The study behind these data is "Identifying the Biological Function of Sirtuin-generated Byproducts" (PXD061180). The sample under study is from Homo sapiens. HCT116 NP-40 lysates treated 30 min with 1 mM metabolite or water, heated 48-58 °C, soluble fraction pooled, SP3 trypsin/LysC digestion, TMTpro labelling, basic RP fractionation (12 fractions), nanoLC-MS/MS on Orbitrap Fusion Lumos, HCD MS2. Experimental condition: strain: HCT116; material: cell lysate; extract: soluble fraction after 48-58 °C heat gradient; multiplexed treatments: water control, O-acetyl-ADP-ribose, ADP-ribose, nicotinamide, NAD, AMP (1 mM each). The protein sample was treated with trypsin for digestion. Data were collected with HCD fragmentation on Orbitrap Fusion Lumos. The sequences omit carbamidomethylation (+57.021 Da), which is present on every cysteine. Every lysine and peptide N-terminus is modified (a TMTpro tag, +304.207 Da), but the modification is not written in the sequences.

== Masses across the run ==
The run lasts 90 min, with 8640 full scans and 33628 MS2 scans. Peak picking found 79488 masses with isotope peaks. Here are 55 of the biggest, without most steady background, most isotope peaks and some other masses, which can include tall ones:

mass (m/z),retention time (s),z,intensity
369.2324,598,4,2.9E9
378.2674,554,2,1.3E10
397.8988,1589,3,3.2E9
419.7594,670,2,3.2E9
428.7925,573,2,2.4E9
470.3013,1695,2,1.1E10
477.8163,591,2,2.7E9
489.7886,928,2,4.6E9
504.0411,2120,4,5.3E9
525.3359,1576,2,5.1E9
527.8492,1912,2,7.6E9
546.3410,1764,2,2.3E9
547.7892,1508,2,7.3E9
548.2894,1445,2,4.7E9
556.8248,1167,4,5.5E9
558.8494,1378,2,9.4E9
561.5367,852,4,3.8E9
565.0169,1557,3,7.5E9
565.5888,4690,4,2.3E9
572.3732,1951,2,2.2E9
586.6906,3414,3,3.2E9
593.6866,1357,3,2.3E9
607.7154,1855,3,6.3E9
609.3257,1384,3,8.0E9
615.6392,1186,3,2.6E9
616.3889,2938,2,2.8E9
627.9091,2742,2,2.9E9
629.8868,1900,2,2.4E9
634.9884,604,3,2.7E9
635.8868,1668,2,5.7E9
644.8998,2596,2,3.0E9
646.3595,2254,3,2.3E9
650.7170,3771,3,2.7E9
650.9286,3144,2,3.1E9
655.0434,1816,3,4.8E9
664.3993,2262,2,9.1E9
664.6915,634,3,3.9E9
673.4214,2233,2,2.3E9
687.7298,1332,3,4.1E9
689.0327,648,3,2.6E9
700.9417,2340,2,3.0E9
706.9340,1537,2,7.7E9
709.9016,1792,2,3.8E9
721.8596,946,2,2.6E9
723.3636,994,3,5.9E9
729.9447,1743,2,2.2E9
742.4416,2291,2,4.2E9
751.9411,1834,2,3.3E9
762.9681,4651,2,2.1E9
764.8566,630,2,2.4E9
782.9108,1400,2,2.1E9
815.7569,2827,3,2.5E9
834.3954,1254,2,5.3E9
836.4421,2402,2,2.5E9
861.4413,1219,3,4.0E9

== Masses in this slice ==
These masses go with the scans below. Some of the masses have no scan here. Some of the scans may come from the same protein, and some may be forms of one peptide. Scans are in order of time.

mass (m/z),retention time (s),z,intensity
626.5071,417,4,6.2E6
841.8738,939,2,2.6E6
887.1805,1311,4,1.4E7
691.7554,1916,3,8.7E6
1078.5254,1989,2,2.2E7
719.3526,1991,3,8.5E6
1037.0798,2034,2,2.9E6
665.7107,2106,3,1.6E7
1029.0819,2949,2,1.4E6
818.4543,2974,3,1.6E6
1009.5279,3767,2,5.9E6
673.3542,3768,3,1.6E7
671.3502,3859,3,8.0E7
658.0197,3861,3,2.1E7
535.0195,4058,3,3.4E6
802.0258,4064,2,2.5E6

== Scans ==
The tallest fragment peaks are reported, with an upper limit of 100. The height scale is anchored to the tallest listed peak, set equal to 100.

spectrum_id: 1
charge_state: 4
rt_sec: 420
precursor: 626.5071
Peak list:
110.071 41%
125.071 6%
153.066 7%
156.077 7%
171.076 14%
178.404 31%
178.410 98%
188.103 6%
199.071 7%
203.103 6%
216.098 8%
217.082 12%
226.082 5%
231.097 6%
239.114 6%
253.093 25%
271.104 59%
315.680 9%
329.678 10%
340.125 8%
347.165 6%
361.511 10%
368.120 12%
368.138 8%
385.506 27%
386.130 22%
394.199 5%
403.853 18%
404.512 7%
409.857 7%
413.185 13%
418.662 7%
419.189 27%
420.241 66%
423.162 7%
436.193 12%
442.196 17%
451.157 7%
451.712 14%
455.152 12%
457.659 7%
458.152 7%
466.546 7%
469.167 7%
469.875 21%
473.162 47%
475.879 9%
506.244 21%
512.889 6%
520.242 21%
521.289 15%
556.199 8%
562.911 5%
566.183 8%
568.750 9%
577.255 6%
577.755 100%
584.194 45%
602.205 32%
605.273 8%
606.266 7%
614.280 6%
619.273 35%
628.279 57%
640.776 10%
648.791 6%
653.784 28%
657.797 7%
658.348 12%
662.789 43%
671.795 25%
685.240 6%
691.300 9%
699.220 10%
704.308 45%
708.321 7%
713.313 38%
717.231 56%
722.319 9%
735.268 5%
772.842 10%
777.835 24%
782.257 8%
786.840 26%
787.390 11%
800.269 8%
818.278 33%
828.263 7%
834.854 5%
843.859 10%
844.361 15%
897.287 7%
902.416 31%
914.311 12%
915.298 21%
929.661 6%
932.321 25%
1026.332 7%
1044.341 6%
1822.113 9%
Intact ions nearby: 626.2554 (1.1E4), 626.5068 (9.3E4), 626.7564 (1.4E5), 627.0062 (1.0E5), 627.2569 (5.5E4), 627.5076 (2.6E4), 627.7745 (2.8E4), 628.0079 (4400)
Best match: DTHEDHDTSTENTDESNHD
Posterior probability: 0.99
Also possible: none
From: Ran-specific GTPase-activating protein (RANBP1, P43487)
Explained peaks:
577.755,b7(2+)
420.241,b1
271.104,y2
628.279,b8(2+)
584.194,y5-NH3
662.789,b9-H2O(2+)
110.071,immonium H
713.313,b10-H2O(2+)
619.273,b8-H2O(2+)
902.416,b5
419.189,b8(3+)
385.506,b7(3+)
786.840,b11(2+)
253.093,y2-H2O
671.795,b9(2+)
777.835,b11-H2O(2+)
520.242,b6(2+)
521.289,b2
844.361,b12(2+) iso1
451.712,b5(2+)
217.082,internal DT
658.348,b3
368.120,y3-NH3
455.152,y4-NH3
914.311,y8-NH3
787.390,b4
699.220,y6-NH3
843.859,b12(2+)
329.678,b3(2+)
722.319,b10(2+)
568.750,b7-H2O(2+)
800.269,y7-NH3
216.098,internal NT
199.071,internal DT-H2O
469.167,internal DHDT
457.659,y8-NH3(2+)
239.114,internal TH
203.103,internal TE-CO
347.165,b6(3+)
231.097,internal TE
188.103,internal NT-CO
562.911,b12(3+)
394.199,b4(2+)
834.854,b12-H2O(2+)

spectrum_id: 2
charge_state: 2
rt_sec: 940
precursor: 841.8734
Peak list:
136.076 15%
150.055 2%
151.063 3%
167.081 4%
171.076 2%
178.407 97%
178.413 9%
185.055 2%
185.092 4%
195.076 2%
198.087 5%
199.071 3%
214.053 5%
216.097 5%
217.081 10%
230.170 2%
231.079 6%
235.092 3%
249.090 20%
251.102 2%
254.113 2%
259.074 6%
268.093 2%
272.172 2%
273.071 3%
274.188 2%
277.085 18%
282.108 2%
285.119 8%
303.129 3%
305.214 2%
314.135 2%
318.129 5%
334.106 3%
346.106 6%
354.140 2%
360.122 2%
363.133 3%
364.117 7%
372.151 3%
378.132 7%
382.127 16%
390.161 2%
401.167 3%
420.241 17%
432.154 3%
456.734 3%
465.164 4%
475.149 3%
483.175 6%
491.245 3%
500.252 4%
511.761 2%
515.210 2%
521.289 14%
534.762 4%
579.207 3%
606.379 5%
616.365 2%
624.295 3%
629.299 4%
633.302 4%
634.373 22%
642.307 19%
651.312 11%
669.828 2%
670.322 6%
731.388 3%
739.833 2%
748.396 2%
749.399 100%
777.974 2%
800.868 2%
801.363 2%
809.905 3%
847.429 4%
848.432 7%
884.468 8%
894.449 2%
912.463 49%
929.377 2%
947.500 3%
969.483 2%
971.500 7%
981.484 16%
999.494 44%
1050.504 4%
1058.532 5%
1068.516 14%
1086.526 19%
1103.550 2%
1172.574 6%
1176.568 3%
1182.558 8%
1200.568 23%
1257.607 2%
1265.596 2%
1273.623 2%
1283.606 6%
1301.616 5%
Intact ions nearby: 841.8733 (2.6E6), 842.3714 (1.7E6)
Best match: DTLDYSSNTM(+15.99)ES
Posterior probability: 0.99
Also possible: none
From: Cysteine--tRNA ligase, cytoplasmic (CARS1, P49589)
Explained peaks:
749.399,b4
912.463,b5
999.494,b6
1200.568,b8
634.373,b3
249.090,internal TM(+15.99)
1086.526,b7
277.085,internal M(+15.99)E
420.241,b1
981.484,b6-H2O
382.127,y3
136.076,immonium Y
521.289,b2
1068.516,b7-H2O
217.081,y2-H2O
884.468,a5
285.119,internal SNT-H2O
1182.558,b8-H2O
378.132,internal TM(+15.99)E
971.500,a6
364.117,y3-H2O
259.074,internal M(+15.99)E-H2O
1172.574,a8
1283.606,b9-H2O
483.175,y4
231.079,internal TM(+15.99)-H2O
1301.616,b9
318.129,y3-CH4SO
606.379,a3
198.087,internal NT-H2O
216.097,internal NT
1058.532,a7
465.164,y4-H2O
303.129,internal SNT
579.207,y5-H2O
731.388,b4-H2O
235.092,y2
363.133,internal NTM(+15.99)
616.365,b3-H2O
894.449,b5-H2O
1273.623,a9
251.102,internal YS
305.214,cleaved tag
360.122,internal TM(+15.99)E-H2O
390.161,internal SSNT

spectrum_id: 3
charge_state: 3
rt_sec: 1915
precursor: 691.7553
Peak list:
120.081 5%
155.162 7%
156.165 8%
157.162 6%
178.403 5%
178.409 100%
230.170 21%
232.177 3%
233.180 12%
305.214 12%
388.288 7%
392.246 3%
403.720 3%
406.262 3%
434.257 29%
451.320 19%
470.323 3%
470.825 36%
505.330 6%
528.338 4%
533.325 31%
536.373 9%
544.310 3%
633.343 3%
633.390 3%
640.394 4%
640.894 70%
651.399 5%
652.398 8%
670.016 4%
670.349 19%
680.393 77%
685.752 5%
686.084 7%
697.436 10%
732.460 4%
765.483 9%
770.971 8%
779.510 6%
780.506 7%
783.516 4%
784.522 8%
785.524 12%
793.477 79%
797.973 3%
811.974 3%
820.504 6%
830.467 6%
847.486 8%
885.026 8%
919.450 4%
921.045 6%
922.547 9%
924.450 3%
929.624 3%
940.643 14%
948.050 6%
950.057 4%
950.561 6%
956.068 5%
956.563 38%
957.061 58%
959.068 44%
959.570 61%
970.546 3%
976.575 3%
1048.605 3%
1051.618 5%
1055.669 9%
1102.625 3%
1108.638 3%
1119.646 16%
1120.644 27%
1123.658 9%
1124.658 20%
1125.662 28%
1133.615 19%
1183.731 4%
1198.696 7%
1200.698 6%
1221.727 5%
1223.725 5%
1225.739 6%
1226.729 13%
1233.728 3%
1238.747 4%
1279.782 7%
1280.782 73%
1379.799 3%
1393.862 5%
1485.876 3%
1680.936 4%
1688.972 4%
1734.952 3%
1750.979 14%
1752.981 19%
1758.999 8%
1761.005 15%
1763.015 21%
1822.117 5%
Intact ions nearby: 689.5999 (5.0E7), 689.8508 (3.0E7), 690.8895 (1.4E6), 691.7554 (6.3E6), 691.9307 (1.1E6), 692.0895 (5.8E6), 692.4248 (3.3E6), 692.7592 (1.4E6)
Best match: EVFIPQDGKK
Posterior probability: 0.99
Also possible: none
From: Cysteine--tRNA ligase, cytoplasmic (CARS1, P49589)
Explained peaks:
793.477,b4
680.393,b3
1280.782,y6
640.894,y6(2+)
470.825,y3(2+)
533.325,b2
434.257,b1
1133.615,b7
451.320,y1
940.643,y3
305.214,cleaved tag
697.436,y7(2+)
765.483,a4
1055.669,y4
652.398,a3
770.971,y8(2+)
686.084,p-NH3(3+)
505.330,a2
830.467,internal PQDGK
820.504,y9(2+)
120.081,immonium F
685.752,p-H2O(3+)
1393.862,y7
1183.731,y5
528.338,y4(2+)
406.262,a1
811.974,b9(2+)

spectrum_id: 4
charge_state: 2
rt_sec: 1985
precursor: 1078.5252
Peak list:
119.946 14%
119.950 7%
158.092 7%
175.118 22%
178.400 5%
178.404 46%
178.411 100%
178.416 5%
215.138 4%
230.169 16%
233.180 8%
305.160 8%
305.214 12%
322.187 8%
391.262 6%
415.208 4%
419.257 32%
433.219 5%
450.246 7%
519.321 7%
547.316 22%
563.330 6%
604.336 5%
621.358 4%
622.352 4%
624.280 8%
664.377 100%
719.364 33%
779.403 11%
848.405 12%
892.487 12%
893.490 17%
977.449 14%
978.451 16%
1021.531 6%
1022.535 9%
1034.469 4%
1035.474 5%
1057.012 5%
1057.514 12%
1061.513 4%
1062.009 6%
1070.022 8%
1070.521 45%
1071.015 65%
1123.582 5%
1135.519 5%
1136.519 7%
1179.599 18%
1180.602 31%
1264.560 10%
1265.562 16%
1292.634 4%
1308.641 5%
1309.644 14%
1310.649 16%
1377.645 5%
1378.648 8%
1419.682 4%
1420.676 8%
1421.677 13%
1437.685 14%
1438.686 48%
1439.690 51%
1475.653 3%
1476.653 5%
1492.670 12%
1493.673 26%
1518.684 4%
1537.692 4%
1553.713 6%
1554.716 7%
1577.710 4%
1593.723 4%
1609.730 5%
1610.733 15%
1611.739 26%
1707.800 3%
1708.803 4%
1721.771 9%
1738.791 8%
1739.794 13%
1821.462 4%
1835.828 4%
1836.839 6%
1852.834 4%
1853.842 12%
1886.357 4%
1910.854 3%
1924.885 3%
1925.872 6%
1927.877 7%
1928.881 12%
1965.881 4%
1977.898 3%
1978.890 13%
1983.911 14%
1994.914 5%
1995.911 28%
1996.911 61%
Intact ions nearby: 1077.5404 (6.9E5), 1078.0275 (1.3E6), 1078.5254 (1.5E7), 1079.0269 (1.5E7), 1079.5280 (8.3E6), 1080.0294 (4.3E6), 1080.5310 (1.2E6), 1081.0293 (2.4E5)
Best match: NQGDEEGTEIDTLQFR
Posterior probability: 0.99
Also possible: none
From: DNA-directed RNA polymerases I and III subunit RPAC1 (POLR1C, O15160)
Explained peaks:
664.377,y5
719.364,b4
419.257,b1
175.118,y1
547.316,b2
1179.599,y10
978.451,b6 iso1
1437.685,y12
977.449,b6
892.487,y7
1492.670,b11
848.405,b5
305.214,cleaved tag
779.403,y6
1264.560,b9
322.187,y2
305.160,y2-NH3
1378.648,b10 iso1
519.321,a2
450.246,y3
158.092,y1-NH3
391.262,a1
563.330,y4
1021.531,y8
604.336,b3
1377.645,b10
1476.653,b11-NH3 iso1
1035.474,b7 iso1
1135.519,b8
1308.641,y11
1609.730,y14
433.219,y3-NH3
1593.723,b12
1419.682,y12-H2O
1034.469,b7
1475.653,b11-NH3

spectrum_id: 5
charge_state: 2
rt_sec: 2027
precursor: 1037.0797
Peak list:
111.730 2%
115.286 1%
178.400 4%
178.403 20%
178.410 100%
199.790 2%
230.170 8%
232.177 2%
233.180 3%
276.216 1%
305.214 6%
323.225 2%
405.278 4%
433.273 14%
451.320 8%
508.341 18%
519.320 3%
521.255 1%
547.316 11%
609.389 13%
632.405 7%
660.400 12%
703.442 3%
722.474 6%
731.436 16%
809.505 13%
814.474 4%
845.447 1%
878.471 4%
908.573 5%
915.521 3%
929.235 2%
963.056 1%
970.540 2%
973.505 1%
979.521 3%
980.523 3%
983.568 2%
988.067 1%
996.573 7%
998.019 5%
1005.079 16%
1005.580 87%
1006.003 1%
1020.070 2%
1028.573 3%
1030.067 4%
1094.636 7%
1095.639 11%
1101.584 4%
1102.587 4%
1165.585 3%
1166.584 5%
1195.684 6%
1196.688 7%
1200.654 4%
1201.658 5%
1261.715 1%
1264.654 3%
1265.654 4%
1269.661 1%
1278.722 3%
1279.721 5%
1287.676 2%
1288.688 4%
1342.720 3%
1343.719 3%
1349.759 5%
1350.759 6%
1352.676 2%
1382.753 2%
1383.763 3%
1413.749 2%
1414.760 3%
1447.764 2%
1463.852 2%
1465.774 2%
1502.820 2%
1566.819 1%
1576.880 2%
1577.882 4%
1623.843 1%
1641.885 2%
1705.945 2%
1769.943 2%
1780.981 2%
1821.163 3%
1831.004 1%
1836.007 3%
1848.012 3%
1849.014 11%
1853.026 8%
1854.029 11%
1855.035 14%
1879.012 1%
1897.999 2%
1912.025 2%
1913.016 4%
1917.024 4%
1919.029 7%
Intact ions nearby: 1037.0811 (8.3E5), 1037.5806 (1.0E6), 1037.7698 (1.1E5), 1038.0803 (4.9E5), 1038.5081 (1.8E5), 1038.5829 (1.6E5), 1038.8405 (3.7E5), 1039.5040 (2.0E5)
Best match: QNLAM(+15.99)TGEVSLTGK
Posterior probability: 0.99
Also possible: none
From: Lon protease homolog, mitochondrial (LONP1, P36776)
Explained peaks:
508.341,y2
731.436,b4
1005.079,p-CH4SO(2+)
433.273,b1
609.389,y3
809.505,y5
660.400,b3
547.316,b2
451.320,y1
1196.688,y9 iso1
1094.636,y8
632.405,a3
722.474,y4
1195.684,y9
1350.759,y11-CH4SO iso1
305.214,cleaved tag
1201.658,b9-CH4SO iso1
908.573,y6
1349.759,y11-CH4SO
1200.654,b9-CH4SO
1102.587,b8-CH4SO iso1
814.474,b5-CH4SO
878.471,b5
1265.654,b9 iso1
1101.584,b8-CH4SO
405.278,a1
1028.573,p-NH3(2+)
1264.654,b9
980.523,b6 iso1
1165.585,b8
1278.722,y10-CH4SO
1343.719,y10 iso1
979.521,b6
1414.760,y11 iso1
1342.720,y10
703.442,a4
915.521,b6-CH4SO
1413.749,y11
1576.880,y13-CH4SO

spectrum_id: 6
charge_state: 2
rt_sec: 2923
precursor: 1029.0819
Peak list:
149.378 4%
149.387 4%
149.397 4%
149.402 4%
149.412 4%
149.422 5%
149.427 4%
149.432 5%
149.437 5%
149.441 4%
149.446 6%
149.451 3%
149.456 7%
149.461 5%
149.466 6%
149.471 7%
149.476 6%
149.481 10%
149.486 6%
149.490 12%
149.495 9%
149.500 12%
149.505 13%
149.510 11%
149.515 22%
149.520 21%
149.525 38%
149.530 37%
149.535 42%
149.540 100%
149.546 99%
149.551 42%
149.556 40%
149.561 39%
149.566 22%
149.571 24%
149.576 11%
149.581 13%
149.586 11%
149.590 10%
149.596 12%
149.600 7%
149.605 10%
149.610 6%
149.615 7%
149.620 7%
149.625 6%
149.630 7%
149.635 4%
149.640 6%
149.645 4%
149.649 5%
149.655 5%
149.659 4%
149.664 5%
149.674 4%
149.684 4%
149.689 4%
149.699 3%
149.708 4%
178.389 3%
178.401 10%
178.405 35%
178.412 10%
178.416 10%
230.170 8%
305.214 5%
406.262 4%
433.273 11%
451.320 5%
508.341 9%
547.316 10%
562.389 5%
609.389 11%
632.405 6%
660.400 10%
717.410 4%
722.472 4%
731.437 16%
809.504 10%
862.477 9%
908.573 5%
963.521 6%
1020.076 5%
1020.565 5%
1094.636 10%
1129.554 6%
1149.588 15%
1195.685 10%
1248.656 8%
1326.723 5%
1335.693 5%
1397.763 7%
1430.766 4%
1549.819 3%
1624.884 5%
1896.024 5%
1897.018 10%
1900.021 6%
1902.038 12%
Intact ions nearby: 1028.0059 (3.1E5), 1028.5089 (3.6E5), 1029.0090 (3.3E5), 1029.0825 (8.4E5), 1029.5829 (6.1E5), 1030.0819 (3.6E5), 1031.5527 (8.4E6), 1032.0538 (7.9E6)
Relative to scan 5, the neutral mass is about 16.00 Da lighter. The peaks in common include scan 5's y1, y2, y3, y4, y5, y6, y8 and y9. Shifted by that mass: that scan's b5 to 862.477, b6 to 963.521, b8 to 1149.588, b9 to 1248.656, y10 to 1326.723.
Best match: QNLAMTGEVSLTGK
Posterior probability: 0.99
Also possible: none
From: Lon protease homolog, mitochondrial (LONP1, P36776)
Explained peaks:
731.437,b4
1149.588,b8
609.389,y3
433.273,b1
809.504,y5
1195.685,y9
660.400,b3
1094.636,y8
547.316,b2
862.477,b5
508.341,y2
1248.656,b9
1397.763,y11
963.521,b6
632.405,a3
908.573,y6
305.214,cleaved tag
1335.693,b10
451.320,y1
1326.723,y10
1624.884,y13
1020.076,p-H2O(2+)
722.472,y4
1430.766,b11-H2O
1549.819,b12

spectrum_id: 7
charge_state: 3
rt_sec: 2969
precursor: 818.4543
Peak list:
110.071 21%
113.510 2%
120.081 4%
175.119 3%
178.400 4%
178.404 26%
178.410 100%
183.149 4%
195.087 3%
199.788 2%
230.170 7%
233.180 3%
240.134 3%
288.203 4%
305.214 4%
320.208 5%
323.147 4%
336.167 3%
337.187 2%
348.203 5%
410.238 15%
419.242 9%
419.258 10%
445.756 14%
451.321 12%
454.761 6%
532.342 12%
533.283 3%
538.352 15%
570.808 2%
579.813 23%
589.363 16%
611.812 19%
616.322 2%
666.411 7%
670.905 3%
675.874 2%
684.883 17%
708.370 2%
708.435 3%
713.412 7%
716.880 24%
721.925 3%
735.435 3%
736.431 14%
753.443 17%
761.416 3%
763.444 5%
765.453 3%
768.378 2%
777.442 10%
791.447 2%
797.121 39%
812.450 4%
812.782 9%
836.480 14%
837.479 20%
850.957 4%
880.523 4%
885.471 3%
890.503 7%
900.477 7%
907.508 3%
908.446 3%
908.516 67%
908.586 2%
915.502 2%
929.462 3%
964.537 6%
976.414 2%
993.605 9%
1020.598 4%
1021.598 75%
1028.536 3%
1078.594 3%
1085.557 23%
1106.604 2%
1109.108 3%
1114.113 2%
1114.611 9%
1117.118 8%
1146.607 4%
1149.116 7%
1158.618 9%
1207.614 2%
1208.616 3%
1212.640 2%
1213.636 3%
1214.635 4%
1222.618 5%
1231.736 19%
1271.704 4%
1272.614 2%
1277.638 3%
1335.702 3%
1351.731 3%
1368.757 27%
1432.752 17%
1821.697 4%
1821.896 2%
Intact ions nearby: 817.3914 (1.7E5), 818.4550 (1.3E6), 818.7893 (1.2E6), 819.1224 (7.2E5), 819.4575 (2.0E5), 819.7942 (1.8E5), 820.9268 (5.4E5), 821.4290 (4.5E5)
Best match: NLGFTAIPLHGQM(+15.99)SQSK
Posterior probability: 0.99
Also possible: none
From: Probable ATP-dependent RNA helicase DDX47 (DDX47, Q9H0S4)
Explained peaks:
1021.598,b7
908.516,b6
797.121,p-CH4SO(3+)
1368.757,y10-CH4SO
716.880,y10(2+)
579.813,y8-CH4SO(2+)
1085.557,y7
110.071,immonium H
837.479,b5
611.812,y8(2+)
1231.736,b9
684.883,y10-CH4SO(2+)
1432.752,y10
753.443,y4
589.363,b3
538.352,y2
736.431,b4
836.480,y5-CH4SO
451.321,y1
532.342,b2
777.442,b12(2+)
419.258,b1
1158.618,y8-CH4SO
812.782,p-NH3(3+)
993.605,a7
713.412,b11(2+)
900.477,y5
890.503,b6-H2O
666.411,y3
964.537,y6-CH4SO
348.203,internal PLH
1222.618,y8
850.957,b13(2+)
305.214,cleaved tag
880.523,a6
812.450,p-H2O(3+)
1271.704,y9-CH4SO
120.081,immonium F
323.147,internal HGQ
533.283,internal PLHGQ
708.435,a4
1028.536,y6
1335.702,y9
885.471,b14-H2O(2+)
195.087,internal HG
735.435,y4-H2O
708.370,y10-NH3(2+)

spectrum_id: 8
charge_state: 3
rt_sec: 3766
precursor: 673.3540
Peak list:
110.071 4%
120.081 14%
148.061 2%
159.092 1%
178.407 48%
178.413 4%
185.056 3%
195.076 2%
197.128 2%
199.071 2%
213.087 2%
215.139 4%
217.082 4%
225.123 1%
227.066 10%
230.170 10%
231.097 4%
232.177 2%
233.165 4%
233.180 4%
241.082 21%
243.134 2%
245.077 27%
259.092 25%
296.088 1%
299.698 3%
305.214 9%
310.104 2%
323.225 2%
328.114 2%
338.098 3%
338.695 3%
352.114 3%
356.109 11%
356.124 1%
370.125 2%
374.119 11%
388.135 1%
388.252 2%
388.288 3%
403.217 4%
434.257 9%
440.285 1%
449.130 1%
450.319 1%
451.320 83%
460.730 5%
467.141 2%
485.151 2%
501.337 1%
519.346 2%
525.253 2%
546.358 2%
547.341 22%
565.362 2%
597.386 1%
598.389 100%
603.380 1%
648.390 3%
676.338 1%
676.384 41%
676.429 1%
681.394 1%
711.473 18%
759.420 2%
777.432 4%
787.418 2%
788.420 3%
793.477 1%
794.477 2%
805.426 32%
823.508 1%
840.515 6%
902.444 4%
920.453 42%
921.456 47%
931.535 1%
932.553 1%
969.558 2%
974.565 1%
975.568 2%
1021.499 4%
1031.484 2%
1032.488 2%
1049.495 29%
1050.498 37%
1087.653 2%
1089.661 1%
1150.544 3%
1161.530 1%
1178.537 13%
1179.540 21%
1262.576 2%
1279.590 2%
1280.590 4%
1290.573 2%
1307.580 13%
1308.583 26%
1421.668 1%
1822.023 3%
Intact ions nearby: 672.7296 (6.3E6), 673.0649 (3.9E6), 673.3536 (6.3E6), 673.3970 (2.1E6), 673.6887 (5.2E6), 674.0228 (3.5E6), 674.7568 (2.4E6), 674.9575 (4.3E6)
Best match: T(+27.99)LEEDEEELFK
Posterior probability: 0.90
Also possible: none
From: Ran-specific GTPase-activating protein (RANBP1, P43487)
Explained peaks:
598.389,y2
451.320,y1
921.456,b5 iso1
920.453,b5
676.384,b3
1050.498,b6 iso1
805.426,b4
1049.495,b6
245.077,internal ED
259.092,internal EE
547.341,b2
241.082,internal EE-H2O
711.473,y3
120.081,immonium F
1307.580,b8
1178.537,b7
356.109,internal EED-H2O
374.119,internal EED
227.066,internal ED-H2O
305.214,cleaved tag
434.257,b1
840.515,y4
777.432,a4
215.139,internal LE-CO
217.082,internal ED-CO
231.097,internal EE-CO
1021.499,a6
902.444,b5-H2O
648.390,a3
299.698,y2(2+)
1150.544,a7
519.346,a2
1032.488,b6-H2O iso1
1031.484,b6-H2O
787.418,b4-H2O
969.558,y5
243.134,internal LE
1279.590,a8
370.125,internal EEE-H2O
388.135,internal EEE
225.123,internal LE-H2O

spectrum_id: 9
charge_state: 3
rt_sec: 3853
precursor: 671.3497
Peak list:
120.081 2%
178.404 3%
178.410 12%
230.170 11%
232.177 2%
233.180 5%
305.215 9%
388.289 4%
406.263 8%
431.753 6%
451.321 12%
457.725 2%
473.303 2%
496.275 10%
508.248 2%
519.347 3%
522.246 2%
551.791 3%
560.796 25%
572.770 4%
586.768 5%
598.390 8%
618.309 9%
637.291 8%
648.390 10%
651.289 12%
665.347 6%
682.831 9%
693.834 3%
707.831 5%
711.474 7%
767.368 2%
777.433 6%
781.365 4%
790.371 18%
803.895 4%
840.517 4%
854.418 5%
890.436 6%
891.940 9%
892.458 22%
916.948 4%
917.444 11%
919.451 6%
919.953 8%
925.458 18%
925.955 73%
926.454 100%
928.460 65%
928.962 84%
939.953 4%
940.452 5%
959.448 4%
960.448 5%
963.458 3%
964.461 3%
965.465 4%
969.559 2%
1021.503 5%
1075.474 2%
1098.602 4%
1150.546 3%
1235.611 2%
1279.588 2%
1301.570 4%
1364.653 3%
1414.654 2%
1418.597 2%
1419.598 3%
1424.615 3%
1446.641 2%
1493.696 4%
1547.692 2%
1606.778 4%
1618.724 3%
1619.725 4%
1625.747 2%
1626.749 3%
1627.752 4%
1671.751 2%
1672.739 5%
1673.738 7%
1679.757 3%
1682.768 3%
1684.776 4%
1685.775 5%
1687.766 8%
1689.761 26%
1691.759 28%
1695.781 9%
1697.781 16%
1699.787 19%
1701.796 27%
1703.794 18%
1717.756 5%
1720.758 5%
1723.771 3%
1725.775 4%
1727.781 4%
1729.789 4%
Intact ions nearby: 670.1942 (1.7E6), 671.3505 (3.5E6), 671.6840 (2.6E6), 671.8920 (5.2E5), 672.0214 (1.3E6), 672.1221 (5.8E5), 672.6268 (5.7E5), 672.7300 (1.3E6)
Against scan 8, this peptide measures about 6.01 Da lighter. The peaks in common include scan 8's y1, y2 and y3. Shifted by that mass: that scan's b8 to 1301.570.
Best match: TLEEDEEELFK + a sodium ion in place of a proton (+21.982 Da) (site open)
Posterior probability: 0.90
Also possible: none
From: Ran-specific GTPase-activating protein (RANBP1, P43487)
Explained peaks:
560.796,y6(2+)
892.458,b5
451.321,y1
496.275,y5(2+)
648.390,b3
682.831,y8(2+)
305.215,cleaved tag
618.309,y7(2+)
598.390,y2
406.263,b1
711.474,y3
777.433,b4
431.753,y4(2+)
665.347,p-H2O(3+)
1021.503,b6
1493.696,y9
803.895,y10(2+)
1606.778,y10
1301.570,b8
519.347,b2
551.791,y6-H2O(2+)
1364.653,y8
1150.546,b7
1235.611,y7
1414.654,b9
120.081,immonium F

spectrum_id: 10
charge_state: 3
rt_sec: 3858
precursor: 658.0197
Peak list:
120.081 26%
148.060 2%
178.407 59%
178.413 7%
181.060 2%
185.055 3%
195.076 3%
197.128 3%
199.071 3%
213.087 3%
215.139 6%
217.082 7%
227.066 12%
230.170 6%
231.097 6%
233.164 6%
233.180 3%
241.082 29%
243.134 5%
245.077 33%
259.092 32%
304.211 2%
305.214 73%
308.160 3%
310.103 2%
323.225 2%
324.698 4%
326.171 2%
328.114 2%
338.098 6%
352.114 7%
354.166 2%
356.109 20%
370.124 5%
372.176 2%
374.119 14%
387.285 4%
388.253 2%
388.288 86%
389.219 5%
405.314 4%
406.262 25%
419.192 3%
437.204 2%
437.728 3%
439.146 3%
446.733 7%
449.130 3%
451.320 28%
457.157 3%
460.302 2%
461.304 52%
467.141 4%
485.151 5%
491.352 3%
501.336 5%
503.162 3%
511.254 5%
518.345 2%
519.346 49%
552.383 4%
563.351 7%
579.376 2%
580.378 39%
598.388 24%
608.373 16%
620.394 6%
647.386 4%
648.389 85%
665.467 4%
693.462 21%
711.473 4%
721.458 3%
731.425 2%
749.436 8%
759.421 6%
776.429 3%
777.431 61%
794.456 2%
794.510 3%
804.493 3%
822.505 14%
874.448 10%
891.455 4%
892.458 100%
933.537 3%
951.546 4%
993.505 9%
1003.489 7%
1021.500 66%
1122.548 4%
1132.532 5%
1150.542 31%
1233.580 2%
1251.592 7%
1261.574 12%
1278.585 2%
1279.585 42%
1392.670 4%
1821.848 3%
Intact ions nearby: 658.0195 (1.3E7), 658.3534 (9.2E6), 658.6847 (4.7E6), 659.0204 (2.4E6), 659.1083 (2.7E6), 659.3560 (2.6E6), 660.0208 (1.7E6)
Best match: not identified

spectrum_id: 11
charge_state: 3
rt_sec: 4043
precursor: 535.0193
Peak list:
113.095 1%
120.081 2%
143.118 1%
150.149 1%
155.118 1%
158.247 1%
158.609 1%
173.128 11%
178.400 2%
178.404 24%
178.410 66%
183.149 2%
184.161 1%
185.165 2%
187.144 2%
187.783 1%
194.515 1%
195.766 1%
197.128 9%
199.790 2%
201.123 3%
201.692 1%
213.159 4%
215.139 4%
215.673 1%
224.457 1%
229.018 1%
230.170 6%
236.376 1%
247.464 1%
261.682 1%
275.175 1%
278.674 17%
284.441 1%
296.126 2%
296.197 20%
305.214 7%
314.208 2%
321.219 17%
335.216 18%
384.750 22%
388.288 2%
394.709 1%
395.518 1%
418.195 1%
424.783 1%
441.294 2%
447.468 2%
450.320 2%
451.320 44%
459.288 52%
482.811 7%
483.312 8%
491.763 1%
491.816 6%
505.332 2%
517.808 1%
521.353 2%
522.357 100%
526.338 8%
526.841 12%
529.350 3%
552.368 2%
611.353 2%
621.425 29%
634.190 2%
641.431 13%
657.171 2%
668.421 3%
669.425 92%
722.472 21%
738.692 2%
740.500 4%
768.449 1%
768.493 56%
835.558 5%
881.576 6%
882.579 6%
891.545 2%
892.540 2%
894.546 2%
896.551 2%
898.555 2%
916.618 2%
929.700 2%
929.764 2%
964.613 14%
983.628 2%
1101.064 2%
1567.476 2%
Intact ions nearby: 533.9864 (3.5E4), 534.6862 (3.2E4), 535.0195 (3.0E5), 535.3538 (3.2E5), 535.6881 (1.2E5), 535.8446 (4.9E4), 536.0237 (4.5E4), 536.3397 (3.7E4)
Best match: PGPIVLTVAK
Posterior probability: 0.99
Also possible: none
From: Segment polarity protein dishevelled homolog DVL-2 (DVL2, O14641)
Explained peaks:
522.357,y2
669.425,b4
768.493,b5
459.288,b2
451.320,y1
621.425,y3
722.472,y4
296.197,internal VLT-H2O
964.613,b7-H2O
641.431,a4
173.128,internal TV-CO
197.128,internal LT-H2O
305.214,cleaved tag
882.579,b6 iso1
881.576,b6
835.558,y5
215.139,internal LT
740.500,a5
213.159,internal IV
201.123,internal TV
314.208,internal VLT
187.144,internal LT-CO
185.165,internal IV-CO
505.332,y2-NH3
916.618,y6-H2O
261.682,y2(2+)

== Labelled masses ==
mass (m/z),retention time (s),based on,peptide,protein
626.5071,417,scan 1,DTHEDHDTSTENTDESNHD,RANBP1
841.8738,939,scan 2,DTLDYSSNTM(+15.99)ES,CARS1
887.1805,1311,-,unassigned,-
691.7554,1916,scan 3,EVFIPQDGKK,CARS1
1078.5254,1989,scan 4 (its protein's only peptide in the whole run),NQGDEEGTEIDTLQFR,POLR1C (rests on one peptide)
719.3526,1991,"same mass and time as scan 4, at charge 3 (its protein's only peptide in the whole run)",NQGDEEGTEIDTLQFR,POLR1C (rests on one peptide)
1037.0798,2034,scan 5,QNLAM(+15.99)TGEVSLTGK,LONP1
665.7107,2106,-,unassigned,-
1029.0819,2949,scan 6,QNLAMTGEVSLTGK,LONP1
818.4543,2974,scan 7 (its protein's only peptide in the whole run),NLGFTAIPLHGQM(+15.99)SQSK,DDX47 (rests on one peptide)
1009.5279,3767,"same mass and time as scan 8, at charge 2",T(+27.99)LEEDEEELFK,RANBP1
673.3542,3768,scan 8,T(+27.99)LEEDEEELFK,RANBP1
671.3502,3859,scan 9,"TLEEDEEELFK plus a sodium ion in place of a proton (+21.982 Da), site not determined",RANBP1
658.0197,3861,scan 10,unassigned,-
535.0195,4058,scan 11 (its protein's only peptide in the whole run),PGPIVLTVAK,DVL2 (rests on one peptide)
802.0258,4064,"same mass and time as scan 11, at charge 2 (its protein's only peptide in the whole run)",PGPIVLTVAK,DVL2 (rests on one peptide)

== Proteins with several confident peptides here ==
- Scans 1, 8 and 9: 2 peptides of Ran-specific GTPase-activating protein (RANBP1, P43487). These scans cover residues 6-24 and 40-50 of its 201 residues.
- Scans 2 and 3: 2 peptides of Cysteine--tRNA ligase, cytoplasmic (CARS1, P49589). These scans cover residues 40-49 and 440-451 of its 748 residues.